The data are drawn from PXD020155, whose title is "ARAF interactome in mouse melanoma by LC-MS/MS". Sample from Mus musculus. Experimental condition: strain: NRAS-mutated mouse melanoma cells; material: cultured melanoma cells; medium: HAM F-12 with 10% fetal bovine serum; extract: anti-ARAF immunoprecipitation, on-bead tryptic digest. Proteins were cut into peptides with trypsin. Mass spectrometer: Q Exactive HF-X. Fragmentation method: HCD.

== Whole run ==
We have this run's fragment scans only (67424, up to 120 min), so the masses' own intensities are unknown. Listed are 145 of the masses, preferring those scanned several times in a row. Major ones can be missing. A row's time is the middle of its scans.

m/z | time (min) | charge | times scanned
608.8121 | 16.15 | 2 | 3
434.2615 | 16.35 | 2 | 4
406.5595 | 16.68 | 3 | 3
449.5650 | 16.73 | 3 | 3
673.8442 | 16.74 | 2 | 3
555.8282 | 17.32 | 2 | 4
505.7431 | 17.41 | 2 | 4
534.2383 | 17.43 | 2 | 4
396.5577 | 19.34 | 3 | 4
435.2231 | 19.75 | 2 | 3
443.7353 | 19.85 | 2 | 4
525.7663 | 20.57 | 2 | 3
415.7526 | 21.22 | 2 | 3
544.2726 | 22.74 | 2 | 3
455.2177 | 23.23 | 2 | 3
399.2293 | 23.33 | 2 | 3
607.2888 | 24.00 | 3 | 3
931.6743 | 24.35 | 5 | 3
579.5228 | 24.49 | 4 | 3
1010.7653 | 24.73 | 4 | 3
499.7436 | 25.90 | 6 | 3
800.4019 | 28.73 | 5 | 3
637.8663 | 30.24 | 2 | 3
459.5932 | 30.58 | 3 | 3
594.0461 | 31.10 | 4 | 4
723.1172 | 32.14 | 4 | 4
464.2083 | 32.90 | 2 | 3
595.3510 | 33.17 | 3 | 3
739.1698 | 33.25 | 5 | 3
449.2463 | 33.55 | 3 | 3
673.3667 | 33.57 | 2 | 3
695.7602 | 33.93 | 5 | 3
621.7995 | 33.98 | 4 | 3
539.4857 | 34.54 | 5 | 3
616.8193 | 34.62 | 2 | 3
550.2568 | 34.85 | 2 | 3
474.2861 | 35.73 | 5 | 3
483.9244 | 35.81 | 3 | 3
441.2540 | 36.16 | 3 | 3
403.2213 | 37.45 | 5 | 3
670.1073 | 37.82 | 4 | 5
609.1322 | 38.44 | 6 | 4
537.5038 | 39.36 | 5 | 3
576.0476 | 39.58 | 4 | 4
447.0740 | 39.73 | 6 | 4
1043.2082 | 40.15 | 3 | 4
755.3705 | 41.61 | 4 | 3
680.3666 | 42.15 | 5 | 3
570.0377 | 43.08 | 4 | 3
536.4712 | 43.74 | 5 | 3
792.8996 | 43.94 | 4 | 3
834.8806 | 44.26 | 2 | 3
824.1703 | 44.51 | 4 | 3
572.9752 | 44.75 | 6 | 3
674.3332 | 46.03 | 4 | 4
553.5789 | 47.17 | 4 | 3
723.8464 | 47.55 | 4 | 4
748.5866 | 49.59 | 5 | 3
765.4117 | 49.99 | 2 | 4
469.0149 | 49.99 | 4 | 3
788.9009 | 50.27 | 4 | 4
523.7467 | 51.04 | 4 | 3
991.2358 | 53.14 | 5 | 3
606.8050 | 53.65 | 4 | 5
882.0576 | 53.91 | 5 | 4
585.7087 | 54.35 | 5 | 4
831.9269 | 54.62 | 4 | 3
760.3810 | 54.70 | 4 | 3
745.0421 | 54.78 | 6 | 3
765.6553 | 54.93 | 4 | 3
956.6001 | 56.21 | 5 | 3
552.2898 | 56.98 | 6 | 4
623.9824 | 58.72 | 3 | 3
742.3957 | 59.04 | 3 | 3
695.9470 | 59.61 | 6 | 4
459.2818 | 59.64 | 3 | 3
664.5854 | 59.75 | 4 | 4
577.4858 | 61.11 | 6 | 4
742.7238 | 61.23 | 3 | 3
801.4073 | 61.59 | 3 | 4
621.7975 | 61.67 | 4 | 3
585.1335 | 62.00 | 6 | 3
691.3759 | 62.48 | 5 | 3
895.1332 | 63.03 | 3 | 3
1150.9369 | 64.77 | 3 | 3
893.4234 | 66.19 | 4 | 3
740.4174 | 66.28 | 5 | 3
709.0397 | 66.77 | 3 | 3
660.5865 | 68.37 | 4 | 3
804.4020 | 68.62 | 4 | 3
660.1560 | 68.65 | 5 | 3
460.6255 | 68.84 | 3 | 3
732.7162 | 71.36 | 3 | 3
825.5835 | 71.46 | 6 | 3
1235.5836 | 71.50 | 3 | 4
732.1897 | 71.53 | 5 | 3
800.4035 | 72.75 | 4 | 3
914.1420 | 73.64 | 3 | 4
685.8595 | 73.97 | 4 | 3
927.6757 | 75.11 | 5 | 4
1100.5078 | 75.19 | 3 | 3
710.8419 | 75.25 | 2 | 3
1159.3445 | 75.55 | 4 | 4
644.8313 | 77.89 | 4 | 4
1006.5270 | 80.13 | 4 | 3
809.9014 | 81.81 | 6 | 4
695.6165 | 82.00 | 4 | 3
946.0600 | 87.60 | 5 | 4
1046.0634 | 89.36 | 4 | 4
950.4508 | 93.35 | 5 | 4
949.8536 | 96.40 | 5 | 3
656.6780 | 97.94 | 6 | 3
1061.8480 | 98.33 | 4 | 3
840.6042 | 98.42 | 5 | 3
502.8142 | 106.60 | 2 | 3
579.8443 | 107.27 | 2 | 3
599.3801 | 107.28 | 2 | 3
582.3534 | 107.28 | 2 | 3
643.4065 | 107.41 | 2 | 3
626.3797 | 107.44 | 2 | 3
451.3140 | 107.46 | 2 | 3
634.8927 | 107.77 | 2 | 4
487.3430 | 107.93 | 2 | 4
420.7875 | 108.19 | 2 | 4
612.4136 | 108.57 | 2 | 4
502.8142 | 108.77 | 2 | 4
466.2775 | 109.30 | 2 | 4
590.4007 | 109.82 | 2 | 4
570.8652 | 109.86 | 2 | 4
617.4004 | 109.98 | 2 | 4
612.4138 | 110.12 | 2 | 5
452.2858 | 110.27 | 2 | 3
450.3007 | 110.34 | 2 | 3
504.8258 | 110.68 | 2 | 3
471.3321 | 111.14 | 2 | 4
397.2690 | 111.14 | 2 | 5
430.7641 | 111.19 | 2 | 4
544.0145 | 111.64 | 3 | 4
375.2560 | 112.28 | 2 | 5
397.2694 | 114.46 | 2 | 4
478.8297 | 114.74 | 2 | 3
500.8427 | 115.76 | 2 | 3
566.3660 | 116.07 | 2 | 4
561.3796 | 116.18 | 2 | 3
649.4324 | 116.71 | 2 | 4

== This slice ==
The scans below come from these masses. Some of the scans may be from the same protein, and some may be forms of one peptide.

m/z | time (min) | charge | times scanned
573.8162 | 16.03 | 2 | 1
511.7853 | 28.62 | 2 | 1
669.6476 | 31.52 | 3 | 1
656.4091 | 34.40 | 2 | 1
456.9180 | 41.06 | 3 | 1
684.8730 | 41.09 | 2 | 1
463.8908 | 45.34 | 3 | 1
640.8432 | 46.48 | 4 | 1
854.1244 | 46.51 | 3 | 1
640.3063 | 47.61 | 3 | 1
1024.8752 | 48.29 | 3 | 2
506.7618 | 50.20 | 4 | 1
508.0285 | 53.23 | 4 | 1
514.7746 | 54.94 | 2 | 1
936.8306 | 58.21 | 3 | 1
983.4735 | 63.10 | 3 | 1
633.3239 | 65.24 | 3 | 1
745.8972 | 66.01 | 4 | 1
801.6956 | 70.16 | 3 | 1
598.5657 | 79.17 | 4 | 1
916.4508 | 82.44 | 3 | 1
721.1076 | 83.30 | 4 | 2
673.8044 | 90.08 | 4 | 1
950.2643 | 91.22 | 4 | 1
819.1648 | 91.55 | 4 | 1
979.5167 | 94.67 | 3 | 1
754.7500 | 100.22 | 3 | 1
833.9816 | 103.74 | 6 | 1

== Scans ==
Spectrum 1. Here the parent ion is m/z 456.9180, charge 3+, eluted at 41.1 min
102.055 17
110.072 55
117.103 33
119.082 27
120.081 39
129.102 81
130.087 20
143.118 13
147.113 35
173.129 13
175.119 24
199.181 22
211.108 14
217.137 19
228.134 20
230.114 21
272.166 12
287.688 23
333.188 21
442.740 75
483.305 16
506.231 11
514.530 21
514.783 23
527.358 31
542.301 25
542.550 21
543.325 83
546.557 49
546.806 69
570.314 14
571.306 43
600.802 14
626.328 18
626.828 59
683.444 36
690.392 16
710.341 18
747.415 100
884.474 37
Peaks accounted for: y1 +R = 175.12 | y3 +SA = 333.19 | y5 +PI = 543.33 | y5++ = 272.17 | y6 +F = 690.39 | y7 +G = 747.42 | y8 +H = 884.47 | y8++ = 442.74 | y11++ +GTV = 571.31 | b2 +VQ = 228.13 | y12-H2O++ = 626.33 | y12-NH3++ = 626.83 | b2-NH3 = 211.11 | imm H = 110.07 | imm F = 120.08
Candidate: VQGTVHGFPISAR (prob. 0.99)

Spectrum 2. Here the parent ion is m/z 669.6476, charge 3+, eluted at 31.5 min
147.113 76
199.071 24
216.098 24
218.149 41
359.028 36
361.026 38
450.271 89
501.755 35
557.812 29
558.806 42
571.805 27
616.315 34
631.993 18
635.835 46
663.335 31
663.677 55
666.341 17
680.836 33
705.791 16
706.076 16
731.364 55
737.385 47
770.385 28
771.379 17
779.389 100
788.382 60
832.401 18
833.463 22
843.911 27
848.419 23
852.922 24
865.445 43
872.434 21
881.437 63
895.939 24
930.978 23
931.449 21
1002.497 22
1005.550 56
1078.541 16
Peaks accounted for: y1 +K = 147.11 | y2 +A = 218.15 | y10++ = 558.81 | y11++ +D = 616.32 | y12++ +E = 680.84 | y13++ +T = 731.36 | y14++ +N = 788.38 | y16++ +SQ = 895.94 | b2-H2O = 199.07
Candidate: ESSQNTEDSRLNDEAIAK (prob. 0.90)

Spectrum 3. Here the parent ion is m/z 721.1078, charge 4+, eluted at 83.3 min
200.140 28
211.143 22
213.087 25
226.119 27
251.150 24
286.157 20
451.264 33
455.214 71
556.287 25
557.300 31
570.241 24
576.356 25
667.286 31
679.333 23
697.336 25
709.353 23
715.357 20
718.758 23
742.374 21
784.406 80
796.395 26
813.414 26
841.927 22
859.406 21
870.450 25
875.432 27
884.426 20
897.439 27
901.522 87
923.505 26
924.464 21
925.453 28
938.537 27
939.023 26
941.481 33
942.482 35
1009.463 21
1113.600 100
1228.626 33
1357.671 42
Peaks accounted for: y5 = 576.36 | y8 +PEV = 901.52 | y8++ = 451.26 | y10 +PD = 1113.60 | y10++ = 557.30 | y11 +D = 1228.63 | y12 +E = 1357.67 | y12++ = 679.33 | y14++ +PI = 784.41 | y15++ +D = 841.93 | b2 +VW = 286.16 | b5 +GNV = 556.29 | b8 +GTV = 813.41 | b9 +E = 942.48 | b7-NH3 = 697.34 | b8-NH3 = 796.40 | b9-H2O = 924.46 | b9-NH3 = 925.45 | internal-AK = 200.14 | internal-PI = 211.14 | internal-DP = 213.09 | internal-DPIE = 455.21
Candidate: VWGNVGTVEWADPIEDPDPEVMAKVK (prob. 0.90)

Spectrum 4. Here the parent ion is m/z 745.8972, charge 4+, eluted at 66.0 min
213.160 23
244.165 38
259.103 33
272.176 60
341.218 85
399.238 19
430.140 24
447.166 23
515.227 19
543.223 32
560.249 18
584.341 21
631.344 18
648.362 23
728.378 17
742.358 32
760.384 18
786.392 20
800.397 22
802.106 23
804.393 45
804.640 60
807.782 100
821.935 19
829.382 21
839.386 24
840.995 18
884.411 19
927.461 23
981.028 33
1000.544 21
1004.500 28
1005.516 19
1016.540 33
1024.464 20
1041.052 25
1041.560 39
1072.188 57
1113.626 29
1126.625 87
Peaks accounted for: y2 +PK = 244.17 | y3 +P = 341.22 | y11 = 1126.63 | y23+++ = 807.78 | b3 +SGN = 259.10 | b5 +MG = 447.17 | b6 +I = 560.25 | b23+++ = 786.39 | b5-NH3 = 430.14 | b6-NH3 = 543.22
Candidate: SGNMGIPGTMNQISPLKKPFSGNVIAPPK (prob. 0.90)

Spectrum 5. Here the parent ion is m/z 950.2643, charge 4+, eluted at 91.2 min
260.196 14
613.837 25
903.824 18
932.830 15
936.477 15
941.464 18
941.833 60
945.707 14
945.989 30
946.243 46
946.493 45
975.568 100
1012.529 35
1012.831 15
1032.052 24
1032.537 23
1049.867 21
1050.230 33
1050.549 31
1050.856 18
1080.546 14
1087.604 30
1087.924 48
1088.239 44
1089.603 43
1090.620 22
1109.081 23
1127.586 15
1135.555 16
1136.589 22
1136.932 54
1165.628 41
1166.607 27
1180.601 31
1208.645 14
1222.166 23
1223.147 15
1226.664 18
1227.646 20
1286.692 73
Peaks accounted for: y2 +LK = 260.20 | y8 = 975.57 | y9 +N = 1089.60 | y10 +H = 1226.66 | y10++ = 613.84 | b18++ = 1032.05 | b20++ +PG = 1109.08 | b21++ +L = 1165.63 | b22++ +L = 1222.17 | b23++ +E = 1286.69 | b24+++ +H = 903.82 | b25+++ +N = 941.83 | b29+++ = 1087.60 | b30+++ +F = 1136.59 | b30+++ isotope = 1136.93
Candidate: LVLEGRVGEAIETTQRFYPGLLEHNPNLLFMLK (prob. 0.90)

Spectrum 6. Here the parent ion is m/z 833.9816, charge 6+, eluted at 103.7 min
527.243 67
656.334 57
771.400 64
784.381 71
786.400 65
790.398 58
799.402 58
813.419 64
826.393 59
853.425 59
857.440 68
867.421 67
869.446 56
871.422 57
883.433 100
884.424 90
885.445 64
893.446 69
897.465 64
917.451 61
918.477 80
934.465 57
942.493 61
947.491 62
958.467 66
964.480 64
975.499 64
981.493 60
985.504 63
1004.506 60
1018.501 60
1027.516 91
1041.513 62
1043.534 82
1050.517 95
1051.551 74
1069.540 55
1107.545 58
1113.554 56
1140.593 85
Peaks accounted for: none made
Candidate: unidentified

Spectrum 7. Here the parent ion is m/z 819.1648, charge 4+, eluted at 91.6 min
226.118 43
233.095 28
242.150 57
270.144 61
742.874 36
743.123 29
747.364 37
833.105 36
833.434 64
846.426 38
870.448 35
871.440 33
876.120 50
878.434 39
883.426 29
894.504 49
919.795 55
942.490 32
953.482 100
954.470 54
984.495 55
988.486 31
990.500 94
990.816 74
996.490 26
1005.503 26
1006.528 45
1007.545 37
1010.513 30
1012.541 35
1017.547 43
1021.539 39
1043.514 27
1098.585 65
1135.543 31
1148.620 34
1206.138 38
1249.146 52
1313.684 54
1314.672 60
Peaks accounted for: y7 = 878.43 | y8 +K = 1006.53 | y18++ = 1098.59 | y21++ +SDV = 1249.15 | y21+++ = 833.11 | y22++ +E = 1313.68 | y22+++ = 876.12 | y23+++ +M = 919.80 | y24+++ +T = 953.48 | b3-H2O = 270.14 | y21+++ isotope = 833.43
Candidate: SSLQTMESDVYTEVRELVSLKQEQQAFK (prob. 0.90)

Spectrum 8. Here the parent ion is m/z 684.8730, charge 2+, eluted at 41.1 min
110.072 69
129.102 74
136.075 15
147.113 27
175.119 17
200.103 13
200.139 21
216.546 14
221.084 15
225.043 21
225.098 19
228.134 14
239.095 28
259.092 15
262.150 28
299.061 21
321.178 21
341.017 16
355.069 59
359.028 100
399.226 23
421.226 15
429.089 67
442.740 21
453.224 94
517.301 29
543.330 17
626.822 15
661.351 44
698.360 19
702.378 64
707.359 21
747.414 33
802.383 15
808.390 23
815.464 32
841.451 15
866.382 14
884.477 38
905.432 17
The same neutral mass as scan 1, at another charge and at about the same time. The peaks in common include that scan's b2, y1, y5, y7, y8 and y8++.
Peaks accounted for: y1 +R = 175.12 | y5 = 543.33 | y7 +GF = 747.41 | y8 +H = 884.48 | y8++ = 442.74 | b2 +VQ = 228.13 | y12-NH3++ = 626.82 | a2 = 200.14 | imm H = 110.07
Candidate: VQGTVHGFPISAR (prob. 0.90)

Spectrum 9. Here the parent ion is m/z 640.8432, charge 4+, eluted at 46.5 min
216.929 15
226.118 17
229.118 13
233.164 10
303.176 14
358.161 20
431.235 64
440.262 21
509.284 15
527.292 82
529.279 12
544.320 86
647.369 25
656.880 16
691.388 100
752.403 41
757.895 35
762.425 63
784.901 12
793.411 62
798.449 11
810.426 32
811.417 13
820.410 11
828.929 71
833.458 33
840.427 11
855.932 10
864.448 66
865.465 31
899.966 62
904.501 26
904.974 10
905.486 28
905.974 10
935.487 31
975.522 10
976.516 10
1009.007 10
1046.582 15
Peaks accounted for: y2 +QR = 303.18 | y3 +Q = 431.24 | y4 +L = 544.32 | y5 +F = 691.39 | y6 +A = 762.43 | y7 +A = 833.46 | y8 +A = 904.50 | y10 +AA = 1046.58 | y16++ = 904.97 | b4 = 440.26 | b5 +S = 527.29 | b7 +PQ = 752.40 | b13++ = 757.90 | b14++ +A = 793.41 | b14+++ = 529.28 | b15++ +A = 828.93 | b16++ +A = 864.45 | b17++ +A = 899.97 | b18++ +A = 935.49 | b5-H2O = 509.28 | b9-NH3 = 976.52 | b14-NH3++ = 784.90 | b15-NH3++ = 820.41 | b16-NH3++ = 855.93 | internal-PQ = 226.12
Candidate: RSPVSPQLQQQHQAAAAAFLQQR (prob. 0.99)

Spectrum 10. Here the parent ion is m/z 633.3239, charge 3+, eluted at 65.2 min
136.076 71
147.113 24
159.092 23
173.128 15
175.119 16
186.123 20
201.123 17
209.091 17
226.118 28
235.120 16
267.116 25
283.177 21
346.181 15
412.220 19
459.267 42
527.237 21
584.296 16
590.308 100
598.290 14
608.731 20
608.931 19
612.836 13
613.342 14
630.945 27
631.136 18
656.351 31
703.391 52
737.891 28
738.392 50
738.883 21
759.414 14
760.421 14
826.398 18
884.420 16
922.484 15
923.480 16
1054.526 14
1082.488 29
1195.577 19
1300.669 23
Peaks accounted for: y1 +R = 175.12 | y3 +NG = 346.18 | y4 +L = 459.27 | y5 +M = 590.31 | y6 +L = 703.39 | y12 = 1300.67 | b2 +LS = 201.12 | b10 = 1082.49 | b11 +L = 1195.58 | y16-NH3++ = 884.42 | a2 = 173.13 | internal-PH = 235.12 | imm Y = 136.08
Candidate: LSYPHPGTDNLLMLNGR (prob. 0.99)

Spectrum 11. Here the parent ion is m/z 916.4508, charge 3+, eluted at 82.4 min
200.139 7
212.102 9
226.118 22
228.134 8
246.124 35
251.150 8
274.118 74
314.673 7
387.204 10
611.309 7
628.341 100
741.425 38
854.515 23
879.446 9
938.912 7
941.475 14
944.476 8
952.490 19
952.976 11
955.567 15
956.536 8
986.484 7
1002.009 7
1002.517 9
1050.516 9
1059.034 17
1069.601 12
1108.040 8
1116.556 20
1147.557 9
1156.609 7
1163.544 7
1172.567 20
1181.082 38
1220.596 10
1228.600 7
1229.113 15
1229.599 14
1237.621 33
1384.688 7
Peaks accounted for: y5 = 628.34 | y5++ = 314.67 | y6 +L = 741.43 | y7 +L = 854.52 | y8 +T = 955.57 | y9 +N = 1069.60 | y10 +S = 1156.61 | y16++ = 952.49 | y17++ +V = 1002.01 | y18++ +N = 1059.03 | y19++ +D = 1116.56 | y20++ +E = 1181.08 | y21++ +I = 1237.62 | b2 +SW = 274.12 | b3 +I = 387.20 | b9 = 1147.56 | b21++ = 1229.60 | y5-NH3 = 611.31 | y18-NH3++ = 1050.52 | y19-NH3++ = 1108.04 | y20-NH3++ = 1172.57 | y21-H2O++ = 1228.60 | y21-NH3++ = 1229.11 | b16-NH3++ = 938.91 | b21-H2O++ = 1220.60 | a2 = 246.12 | y17++ isotope = 1002.52
Candidate: SWIEDNVFRTDNNSNTLLPLQDR (prob. 0.99)

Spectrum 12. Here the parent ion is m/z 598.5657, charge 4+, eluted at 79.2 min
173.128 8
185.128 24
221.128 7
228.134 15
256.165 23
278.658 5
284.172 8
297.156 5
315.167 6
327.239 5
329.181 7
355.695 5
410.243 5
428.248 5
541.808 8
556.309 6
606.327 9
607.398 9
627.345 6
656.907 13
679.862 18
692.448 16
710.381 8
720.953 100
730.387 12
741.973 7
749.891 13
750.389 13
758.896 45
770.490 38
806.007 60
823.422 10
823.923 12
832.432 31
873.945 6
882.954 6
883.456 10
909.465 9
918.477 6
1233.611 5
Peaks accounted for: y2 +HK = 284.17 | y9++ = 541.81 | y10++ +E = 606.33 | y11++ +F = 679.86 | y12++ +T = 730.39 | y13++ +G = 758.90 | y14++ +F = 832.43 | y15++ +T = 882.95 | y16++ +A = 918.48 | b2 +VQ = 228.13 | b3 +S = 315.17 | b4 +L = 428.25 | b5 +Q = 556.31 | b6 +A = 627.35 | y13-H2O++ = 749.89 | y13-NH3++ = 750.39 | y14-H2O++ = 823.42 | y14-NH3++ = 823.92 | y15-H2O++ = 873.95 | y16-H2O++ = 909.47 | b3-H2O = 297.16 | b4-H2O = 410.24 | b7-H2O = 710.38 | internal-QSL = 329.18 | y15++ isotope = 883.46
Candidate: VQSLQATFGTFESLLRNSQHK (prob. 0.99)

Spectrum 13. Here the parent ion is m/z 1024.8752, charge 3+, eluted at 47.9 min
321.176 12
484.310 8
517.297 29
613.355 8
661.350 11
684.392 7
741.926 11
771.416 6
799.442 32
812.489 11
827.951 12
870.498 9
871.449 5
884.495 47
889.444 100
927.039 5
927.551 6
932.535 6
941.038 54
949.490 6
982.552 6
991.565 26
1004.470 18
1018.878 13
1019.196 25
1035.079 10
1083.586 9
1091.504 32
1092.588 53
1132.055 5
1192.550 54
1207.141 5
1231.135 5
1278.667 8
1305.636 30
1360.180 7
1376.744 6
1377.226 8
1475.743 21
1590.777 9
Peaks accounted for: none made
Candidate: no reliable match

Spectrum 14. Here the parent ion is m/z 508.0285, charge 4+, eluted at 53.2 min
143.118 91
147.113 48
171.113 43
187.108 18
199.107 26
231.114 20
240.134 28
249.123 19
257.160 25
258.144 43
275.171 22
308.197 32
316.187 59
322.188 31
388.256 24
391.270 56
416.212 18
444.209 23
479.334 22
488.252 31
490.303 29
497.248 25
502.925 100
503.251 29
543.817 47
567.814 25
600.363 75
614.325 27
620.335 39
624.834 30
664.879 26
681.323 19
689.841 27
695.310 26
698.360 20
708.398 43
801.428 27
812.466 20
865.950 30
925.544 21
Peaks accounted for: y1 +K = 147.11 | y2 +Q = 275.17 | y3 +L = 388.26 | y9++ = 543.82 | y10++ +L = 600.36 | y11++ +E = 664.88 | y12++ +S = 708.40 | y14++ +GE = 801.43 | y15++ +E = 865.95 | y16+++ +K = 620.34 | b2 +AV = 171.11 | y2-H2O = 257.16 | y2-NH3 = 258.14 | b13-H2O++ = 698.36 | a2 = 143.12 | internal-KEGE = 444.21
Candidate: AVKEGESELNRISEVLQK (prob. 0.99)

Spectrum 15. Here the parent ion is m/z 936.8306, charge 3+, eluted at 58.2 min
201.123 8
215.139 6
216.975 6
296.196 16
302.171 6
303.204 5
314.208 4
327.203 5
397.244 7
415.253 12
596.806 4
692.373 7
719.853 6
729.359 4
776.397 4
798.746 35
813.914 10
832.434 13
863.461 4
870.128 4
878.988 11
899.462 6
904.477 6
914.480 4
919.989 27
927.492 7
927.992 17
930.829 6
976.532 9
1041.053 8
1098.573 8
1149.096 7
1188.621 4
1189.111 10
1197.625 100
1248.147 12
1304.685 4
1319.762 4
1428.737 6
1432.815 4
Peaks accounted for: none made
Candidate: unassigned

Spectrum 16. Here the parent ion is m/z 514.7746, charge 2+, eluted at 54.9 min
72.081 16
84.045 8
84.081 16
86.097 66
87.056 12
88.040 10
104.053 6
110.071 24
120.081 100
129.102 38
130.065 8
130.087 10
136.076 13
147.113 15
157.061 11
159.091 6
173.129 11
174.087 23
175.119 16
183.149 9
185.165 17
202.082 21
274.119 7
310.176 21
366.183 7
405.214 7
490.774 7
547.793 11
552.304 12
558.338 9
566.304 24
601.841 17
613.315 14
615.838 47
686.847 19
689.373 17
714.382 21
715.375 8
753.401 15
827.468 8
Peaks accounted for: y1 +K = 147.11 | y2 +Y = 310.18 | y6 = 714.38 | y7 +L = 827.47 | b2 +NS = 202.08 | y1-H2O = 129.10 | y1-NH3 = 130.09 | a1 = 87.06 | a2 = 174.09 | internal-LGSF = 405.21 | imm K-NH3 = 84.08 | imm L/I = 86.10 | imm F = 120.08 | imm Y = 136.08
Candidate: NSLGSFIYK (prob. 0.99)

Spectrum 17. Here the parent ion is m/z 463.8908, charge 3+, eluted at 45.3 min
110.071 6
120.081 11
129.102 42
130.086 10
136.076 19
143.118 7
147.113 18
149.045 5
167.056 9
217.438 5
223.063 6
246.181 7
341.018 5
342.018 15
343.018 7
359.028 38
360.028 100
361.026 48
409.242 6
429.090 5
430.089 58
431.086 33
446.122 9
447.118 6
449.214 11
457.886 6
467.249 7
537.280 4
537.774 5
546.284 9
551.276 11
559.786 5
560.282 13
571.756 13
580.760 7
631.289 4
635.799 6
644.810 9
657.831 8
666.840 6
Peaks accounted for: y1 +K = 147.11 | y9++ = 580.76 | y10++ +K = 644.81 | y1-H2O = 129.10 | y1-NH3 = 130.09 | y9-H2O++ = 571.76 | y10-H2O++ = 635.80 | prec-H2O+++ = 457.89 | imm F = 120.08
Candidate: TKEQILEEFSK with a calcium ion in place of two protons (+37.947 Da); the site is not settled (prob. 0.40); else none of these (prob. 0.60)

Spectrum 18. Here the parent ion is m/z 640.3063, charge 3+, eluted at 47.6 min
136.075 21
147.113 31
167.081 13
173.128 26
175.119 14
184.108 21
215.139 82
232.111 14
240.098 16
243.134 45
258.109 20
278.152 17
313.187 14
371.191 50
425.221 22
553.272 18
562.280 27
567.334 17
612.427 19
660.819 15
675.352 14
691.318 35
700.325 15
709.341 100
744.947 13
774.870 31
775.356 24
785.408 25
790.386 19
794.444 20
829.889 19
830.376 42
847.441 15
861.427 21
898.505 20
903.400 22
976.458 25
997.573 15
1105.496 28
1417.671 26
Peaks accounted for: y1 +K = 147.11 | y2 +M = 278.15 | y3 +F = 425.22 | y4 +H = 562.28 | y5 +E = 691.32 | y6 +V = 790.39 | y7 +A = 861.43 | y8 +D = 976.46 | y9 +E = 1105.50 | y11++ +SK = 660.82 | y12 +P = 1417.67 | y12++ = 709.34 | y13++ +M = 774.87 | y15++ +EQ = 903.40 | b2 +LE = 243.13 | b3 +Q = 371.19 | y12-H2O++ = 700.33 | y14-H2O++ = 829.89 | y14-NH3++ = 830.38 | a2 = 215.14 | internal-EQ-H2O = 240.10 | internal-EQ = 258.11 | internal-PSK = 313.19
Candidate: LEQMPSKEDAVEHFMK (prob. 0.99)

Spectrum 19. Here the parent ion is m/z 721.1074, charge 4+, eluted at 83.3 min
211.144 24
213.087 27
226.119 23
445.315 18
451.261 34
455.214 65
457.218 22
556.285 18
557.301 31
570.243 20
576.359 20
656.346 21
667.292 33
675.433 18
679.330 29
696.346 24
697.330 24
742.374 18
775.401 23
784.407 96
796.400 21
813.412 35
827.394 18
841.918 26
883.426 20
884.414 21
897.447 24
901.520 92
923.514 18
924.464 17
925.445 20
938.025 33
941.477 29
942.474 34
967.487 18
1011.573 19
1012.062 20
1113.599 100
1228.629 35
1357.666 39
Same precursor as scan 3 and at about the same time. The peaks in common include scan 3's y8++, y10, y10++, y11, y12, y12++, y14++ and y15++.
Peaks accounted for: y4 = 445.32 | y5 +M = 576.36 | y6 +V = 675.43 | y8 +PE = 901.52 | y8++ = 451.26 | y10 +PD = 1113.60 | y10++ = 557.30 | y11 +D = 1228.63 | y12 +E = 1357.67 | y12++ = 679.33 | y14++ +PI = 784.41 | y15++ +D = 841.92 | b4 = 457.22 | b5 +V = 556.29 | b8 +GTV = 813.41 | b9 +E = 942.47 | y14-H2O++ = 775.40 | b7-H2O = 696.35 | b7-NH3 = 697.33 | b8-NH3 = 796.40 | b9-H2O = 924.46 | b9-NH3 = 925.45 | internal-PI = 211.14 | internal-DP = 213.09 | internal-DPIE = 455.21 | internal-PEVMAK = 656.35 | internal-PIEDPD = 667.29
Candidate: VWGNVGTVEWADPIEDPDPEVMAKVK (prob. 0.99)

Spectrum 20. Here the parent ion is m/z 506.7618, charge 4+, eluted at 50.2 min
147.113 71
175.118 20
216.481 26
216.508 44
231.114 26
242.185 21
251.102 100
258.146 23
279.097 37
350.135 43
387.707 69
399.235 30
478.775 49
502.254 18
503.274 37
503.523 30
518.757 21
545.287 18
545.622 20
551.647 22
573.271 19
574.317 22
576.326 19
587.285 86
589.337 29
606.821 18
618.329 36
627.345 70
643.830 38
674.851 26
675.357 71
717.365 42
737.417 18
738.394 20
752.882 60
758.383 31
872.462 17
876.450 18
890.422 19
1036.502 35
Peaks accounted for: y1 +K = 147.11 | y7++ = 387.71 | y9 +FD = 1036.50 | y9++ = 518.76 | y10++ +H = 587.29 | y11++ +I = 643.83 | y12++ +F = 717.37 | y13++ +A = 752.88 | y13+++ = 502.25 | b2 +LK = 242.19 | b6 = 738.39 | y6-H2O = 627.35 | internal-DYA = 350.14 | internal-FIHF = 545.29
Candidate: LKDYAFIHFDERDGAVK (prob. 0.99)

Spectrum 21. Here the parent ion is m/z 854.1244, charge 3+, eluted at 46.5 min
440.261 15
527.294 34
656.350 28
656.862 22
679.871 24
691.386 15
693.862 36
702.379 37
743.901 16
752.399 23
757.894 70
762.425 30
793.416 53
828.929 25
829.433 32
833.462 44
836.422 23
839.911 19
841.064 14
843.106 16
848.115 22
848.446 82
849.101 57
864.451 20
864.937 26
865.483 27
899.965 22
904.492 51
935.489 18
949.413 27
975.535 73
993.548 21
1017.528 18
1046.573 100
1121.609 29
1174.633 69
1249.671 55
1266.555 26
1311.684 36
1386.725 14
Same neutral mass as scan 9, at another charge and at about the same time. Shared peaks include scan 9's b16++, b17++, b18++, y5, y6, y7, y8 and y10.
Peaks accounted for: y5 = 691.39 | y6 +A = 762.43 | y7 +A = 833.46 | y8 +A = 904.49 | y9 +A = 975.54 | y10 +A = 1046.57 | y11 +Q = 1174.63 | y12 +H = 1311.68 | y12++ = 656.35 | y15++ +QQQ = 848.45 | y18++ +PQL = 1017.53 | b4 = 440.26 | b5 +S = 527.29 | b7 +PQ = 752.40 | b8 +L = 865.48 | b9 +Q = 993.55 | b10 +Q = 1121.61 | b11 +Q = 1249.67 | b12 +H = 1386.73 | b12++ = 693.86 | b13++ +Q = 757.89 | b14++ +A = 793.42 | b15++ +A = 828.93 | b16++ +A = 864.45 | b17++ +A = 899.97 | b18++ +A = 935.49 | y15-NH3++ = 839.91 | prec-H2O+++ = 848.12 | b15++ isotope = 829.43
Candidate: RSPVSPQLQQQHQAAAAAFLQQR (prob. 0.99)

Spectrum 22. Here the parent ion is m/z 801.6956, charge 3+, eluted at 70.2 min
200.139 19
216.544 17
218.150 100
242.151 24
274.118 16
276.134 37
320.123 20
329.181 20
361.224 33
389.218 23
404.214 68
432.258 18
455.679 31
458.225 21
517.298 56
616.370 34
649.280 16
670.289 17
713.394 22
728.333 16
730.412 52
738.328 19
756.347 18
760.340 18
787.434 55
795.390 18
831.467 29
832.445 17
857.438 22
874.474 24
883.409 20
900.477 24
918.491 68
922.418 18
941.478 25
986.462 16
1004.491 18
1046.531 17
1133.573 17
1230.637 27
Peaks accounted for: none made
Candidate: unidentified

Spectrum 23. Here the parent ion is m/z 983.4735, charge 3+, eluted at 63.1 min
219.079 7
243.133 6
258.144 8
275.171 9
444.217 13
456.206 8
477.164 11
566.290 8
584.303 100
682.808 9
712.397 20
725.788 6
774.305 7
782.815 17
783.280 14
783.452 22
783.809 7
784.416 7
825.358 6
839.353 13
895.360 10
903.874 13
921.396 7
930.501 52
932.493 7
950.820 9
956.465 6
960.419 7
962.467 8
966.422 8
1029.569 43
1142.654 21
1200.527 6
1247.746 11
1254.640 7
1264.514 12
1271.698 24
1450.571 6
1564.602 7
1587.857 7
Peaks accounted for: y2 +QK = 275.17 | y5 +PPD = 584.30 | y6 +K = 712.40 | y8 +FA = 930.50 | y9 +V = 1029.57 | y10 +I = 1142.65 | y11 +E = 1271.70 | b2 +AM[Oxidation] = 219.08 | b4 +EE = 477.16 | b11 = 1264.51 | b13 +GE = 1450.57 | b13++ = 725.79 | b14 +N = 1564.60 | b14++ = 782.82 | b15++ +I = 839.35 | b16++ +E = 903.87 | b17++ +I = 960.42 | y2-NH3 = 258.14 | y5-H2O = 566.29 | b14-NH3++ = 774.31 | b16-NH3++ = 895.36 | internal-LE = 243.13
Candidate: AM[Oxidation]EEMNGKDLEGENIEIVFAKPPDQK (prob. 0.90)

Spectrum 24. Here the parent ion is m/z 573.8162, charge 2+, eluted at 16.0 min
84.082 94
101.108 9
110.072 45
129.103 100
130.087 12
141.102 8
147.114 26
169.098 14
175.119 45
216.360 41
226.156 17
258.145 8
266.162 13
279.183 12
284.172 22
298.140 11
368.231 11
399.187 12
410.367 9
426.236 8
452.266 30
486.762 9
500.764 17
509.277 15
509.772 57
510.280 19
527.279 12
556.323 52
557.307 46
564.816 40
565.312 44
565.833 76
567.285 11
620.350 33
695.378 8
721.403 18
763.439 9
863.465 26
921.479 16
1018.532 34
Peaks accounted for: y1 +K = 147.11 | y2 +H = 284.17 | y4 +PA = 452.27 | y6 +PA = 620.35 | y7 +T = 721.40 | y9 +AE = 921.48 | y10 +P = 1018.53 | y10++ = 509.77 | b2 +KP = 226.16 | b4 +AE = 426.24 | b5 +T = 527.28 | b7 +PA = 695.38 | b9 +PA = 863.47 | b10++ +H = 500.76 | y1-H2O = 129.10 | y1-NH3 = 130.09 | y2-H2O = 266.16 | b3-H2O = 279.18 | b5-H2O = 509.28 | a1 = 101.11 | prec-H2O++ = 564.82 | prec-NH3++ = 565.31 | internal-PA-CO = 141.10 | internal-PA = 169.10 | internal-PAE = 298.14 | internal-PAET = 399.19 | imm K-NH3 = 84.08 | imm H = 110.07
Candidate: KPAETPAPAHK (prob. 0.99)

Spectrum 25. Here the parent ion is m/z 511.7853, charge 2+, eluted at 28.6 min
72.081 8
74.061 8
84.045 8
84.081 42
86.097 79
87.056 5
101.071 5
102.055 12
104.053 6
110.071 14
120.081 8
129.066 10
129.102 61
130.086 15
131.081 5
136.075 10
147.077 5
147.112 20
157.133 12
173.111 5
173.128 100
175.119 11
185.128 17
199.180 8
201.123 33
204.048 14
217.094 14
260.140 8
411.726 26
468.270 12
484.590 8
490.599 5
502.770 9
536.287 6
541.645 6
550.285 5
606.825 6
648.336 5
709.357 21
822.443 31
Peaks accounted for: y1 +K = 147.11 | y6 = 709.36 | y7 +I = 822.44 | y7++ = 411.73 | y8++ +L = 468.27 | b2 +SL = 201.12 | y1-H2O = 129.10 | y1-NH3 = 130.09 | a2 = 173.13 | imm E-H2O = 84.05 | imm K-NH3 = 84.08 | imm L/I = 86.10 | imm E = 102.06 | imm Y = 136.08
Candidate: SLIERYGGK (prob. 0.99)

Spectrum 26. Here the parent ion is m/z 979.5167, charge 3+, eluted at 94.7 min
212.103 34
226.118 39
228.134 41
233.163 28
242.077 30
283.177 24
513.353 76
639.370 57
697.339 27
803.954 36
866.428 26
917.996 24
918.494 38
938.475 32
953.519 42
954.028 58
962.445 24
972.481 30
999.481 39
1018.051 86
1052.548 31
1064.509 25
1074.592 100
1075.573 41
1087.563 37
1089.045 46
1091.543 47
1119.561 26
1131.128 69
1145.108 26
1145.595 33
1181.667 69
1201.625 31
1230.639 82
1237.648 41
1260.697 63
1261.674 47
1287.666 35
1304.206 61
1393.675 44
Peaks accounted for: y9 = 999.48 | y13 = 1393.68 | y13++ = 697.34 | y23++ = 1201.63 | b20++ = 1018.05
Candidate: TTNFAGILSQGLRIAPPEAPVTGYMFGK (prob. 0.45); else none of these (prob. 0.55)

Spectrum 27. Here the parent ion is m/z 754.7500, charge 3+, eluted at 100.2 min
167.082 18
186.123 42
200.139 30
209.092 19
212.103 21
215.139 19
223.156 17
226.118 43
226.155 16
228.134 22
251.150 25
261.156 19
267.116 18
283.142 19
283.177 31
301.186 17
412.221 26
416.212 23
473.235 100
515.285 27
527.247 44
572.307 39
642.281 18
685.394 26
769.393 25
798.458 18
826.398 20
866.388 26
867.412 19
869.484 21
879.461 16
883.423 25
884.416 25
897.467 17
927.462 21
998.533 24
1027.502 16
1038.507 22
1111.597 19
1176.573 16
Peaks accounted for: y3 +GGK = 261.16 | y5 +PD = 473.24 | y6 +V = 572.31 | y7 +L = 685.39 | y8 +L = 798.46 | y10 +EA = 998.53 | b4 = 416.21 | b5 +V = 515.29 | b11 = 1038.51 | y2-H2O = 186.12 | internal-PAN = 283.14 | internal-QVPS = 412.22
Candidate: TSVQVPSPANGIIEALLVPDGGK (prob. 0.90)

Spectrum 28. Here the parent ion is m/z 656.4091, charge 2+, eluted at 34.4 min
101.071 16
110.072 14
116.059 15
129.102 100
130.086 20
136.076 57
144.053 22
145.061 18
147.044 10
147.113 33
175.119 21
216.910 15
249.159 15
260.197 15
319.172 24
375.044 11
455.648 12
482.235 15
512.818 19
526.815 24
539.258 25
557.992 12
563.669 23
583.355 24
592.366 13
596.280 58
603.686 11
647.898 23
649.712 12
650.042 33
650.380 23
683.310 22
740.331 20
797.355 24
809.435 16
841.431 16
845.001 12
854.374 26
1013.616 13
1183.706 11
Peaks accounted for: y1 +K = 147.11 | y2 +L = 260.20 | y8 = 1013.62 | y10 +AV = 1183.71 | y10++ = 592.37 | b9++ = 526.82 | b10++ +L = 583.36 | y1-H2O = 129.10 | y1-NH3 = 130.09 | prec-NH3++ = 647.90 | imm Q = 101.07
Candidate: KAVEQIRNILK (prob. 0.90)

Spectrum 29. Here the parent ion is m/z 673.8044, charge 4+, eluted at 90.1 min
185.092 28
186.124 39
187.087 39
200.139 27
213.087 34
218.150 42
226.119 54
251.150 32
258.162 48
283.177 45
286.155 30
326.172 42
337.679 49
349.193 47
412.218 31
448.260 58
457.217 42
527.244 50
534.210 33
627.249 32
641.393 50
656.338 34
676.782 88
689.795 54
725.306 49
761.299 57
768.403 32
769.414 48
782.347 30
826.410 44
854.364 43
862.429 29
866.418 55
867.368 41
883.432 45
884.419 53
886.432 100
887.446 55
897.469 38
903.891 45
Peaks accounted for: y2 +AK = 218.15 | y3 +M = 349.19 | y4 +V = 448.26 | y6++ +PE = 337.68 | y8 +PD = 886.43 | y12++ = 689.80 | b2 +VW = 286.16 | b4 +GN = 457.22 | y2-H2O = 200.14 | y6-H2O = 656.34 | y15-NH3++ = 867.37 | a2 = 258.16 | internal-DPI = 326.17
Candidate: VWGNVGTVEWADPIEDPDPEVMAK + a potassium ion in place of a proton (+37.956 Da) (site open) (prob. 0.40); else none of these (prob. 0.60)

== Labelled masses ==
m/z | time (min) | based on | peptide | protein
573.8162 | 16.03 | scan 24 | KPAETPAPAHK | Dlst
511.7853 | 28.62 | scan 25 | SLIERYGGK | Rfc1
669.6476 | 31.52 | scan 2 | ESSQNTEDSRLNDEAIAK | Rfc1
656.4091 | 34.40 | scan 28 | KAVEQIRNILK | Sf1
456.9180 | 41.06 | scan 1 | VQGTVHGFPISAR | Ranbp10
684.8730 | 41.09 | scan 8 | VQGTVHGFPISAR | Ranbp10
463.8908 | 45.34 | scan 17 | TKEQILEEFSK + a calcium ion in place of two protons (+37.947 Da) (site open) (only a guess) | Syncrip, if the peptide is right
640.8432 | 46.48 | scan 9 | RSPVSPQLQQQHQAAAAAFLQQR | Cpeb2
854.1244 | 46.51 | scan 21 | RSPVSPQLQQQHQAAAAAFLQQR | Cpeb2
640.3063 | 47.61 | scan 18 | LEQMPSKEDAVEHFMK | Parp1
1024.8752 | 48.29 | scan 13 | unknown | -
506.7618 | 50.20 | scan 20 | LKDYAFIHFDERDGAVK | Syncrip
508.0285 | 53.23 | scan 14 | AVKEGESELNRISEVLQK | Ckap4
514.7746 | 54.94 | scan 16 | NSLGSFIYK | Med8
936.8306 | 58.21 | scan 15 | unknown | -
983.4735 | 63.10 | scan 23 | AM[Oxidation]EEMNGKDLEGENIEIVFAKPPDQK | Syncrip
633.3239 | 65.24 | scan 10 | LSYPHPGTDNLLMLNGR | Cpeb2
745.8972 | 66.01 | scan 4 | SGNMGIPGTMNQISPLKKPFSGNVIAPPK | Cpeb2
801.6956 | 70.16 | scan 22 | unknown | -
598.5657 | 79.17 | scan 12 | VQSLQATFGTFESLLRNSQHK | Ckap4
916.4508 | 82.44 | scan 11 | SWIEDNVFRTDNNSNTLLPLQDR | a variant or close relative of Cpeb2
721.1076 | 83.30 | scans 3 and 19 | VWGNVGTVEWADPIEDPDPEVMAKVK | Syncrip
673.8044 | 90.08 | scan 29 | VWGNVGTVEWADPIEDPDPEVMAK plus a potassium ion in place of a proton (+37.956 Da), site not determined (only a guess) | Syncrip, if the peptide is right
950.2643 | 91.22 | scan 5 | LVLEGRVGEAIETTQRFYPGLLEHNPNLLFMLK | Ranbp10
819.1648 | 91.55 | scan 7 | SSLQTMESDVYTEVRELVSLKQEQQAFK | Ckap4
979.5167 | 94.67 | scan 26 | TTNFAGILSQGLRIAPPEAPVTGYMFGK (only a guess) | Parp1, if the peptide is right
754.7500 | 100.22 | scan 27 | TSVQVPSPANGIIEALLVPDGGK | Dlst
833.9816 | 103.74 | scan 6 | unknown | -

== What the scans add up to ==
- Scans 1, 5 and 8: 2 peptides of Ran-binding protein 10 (Ranbp10, Q6VN19). These scans cover residues 237-249 and 301-333 of its 620 residues.
- Scans 2 and 25: 2 peptides of Replication factor C subunit 1 (Rfc1, P35601). These scans cover residues 187-204 and 425-433 of its 1131 residues.
- Scans 3, 19, 20 and 23: 3 peptides of Heterogeneous nuclear ribonucleoprotein Q (Syncrip, Q7TMK9). These scans cover residues 313-338 and 370-412 of its 623 residues. Scans 17 and 29 may belong here too.
- Scans 4, 9, 10, 11 and 21: 4 peptides of Cytoplasmic polyadenylation element-binding protein 2 (Cpeb2, Q812E0) or of its close relatives.
- Scans 7, 12 and 14: 3 peptides of Cytoskeleton-associated protein 4 (Ckap4, Q8BMK4). These scans cover residues 141-161, 168-185 and 292-319 of its 575 residues.
- Scans 24 and 27: 2 peptides of Dihydrolipoyllysine-residue succinyltransferase component of 2-oxoglutarate dehydrogenase complex, mitochondrial (Dlst, Q9D2G2). These scans cover residues 112-134 and 155-165 of its 454 residues.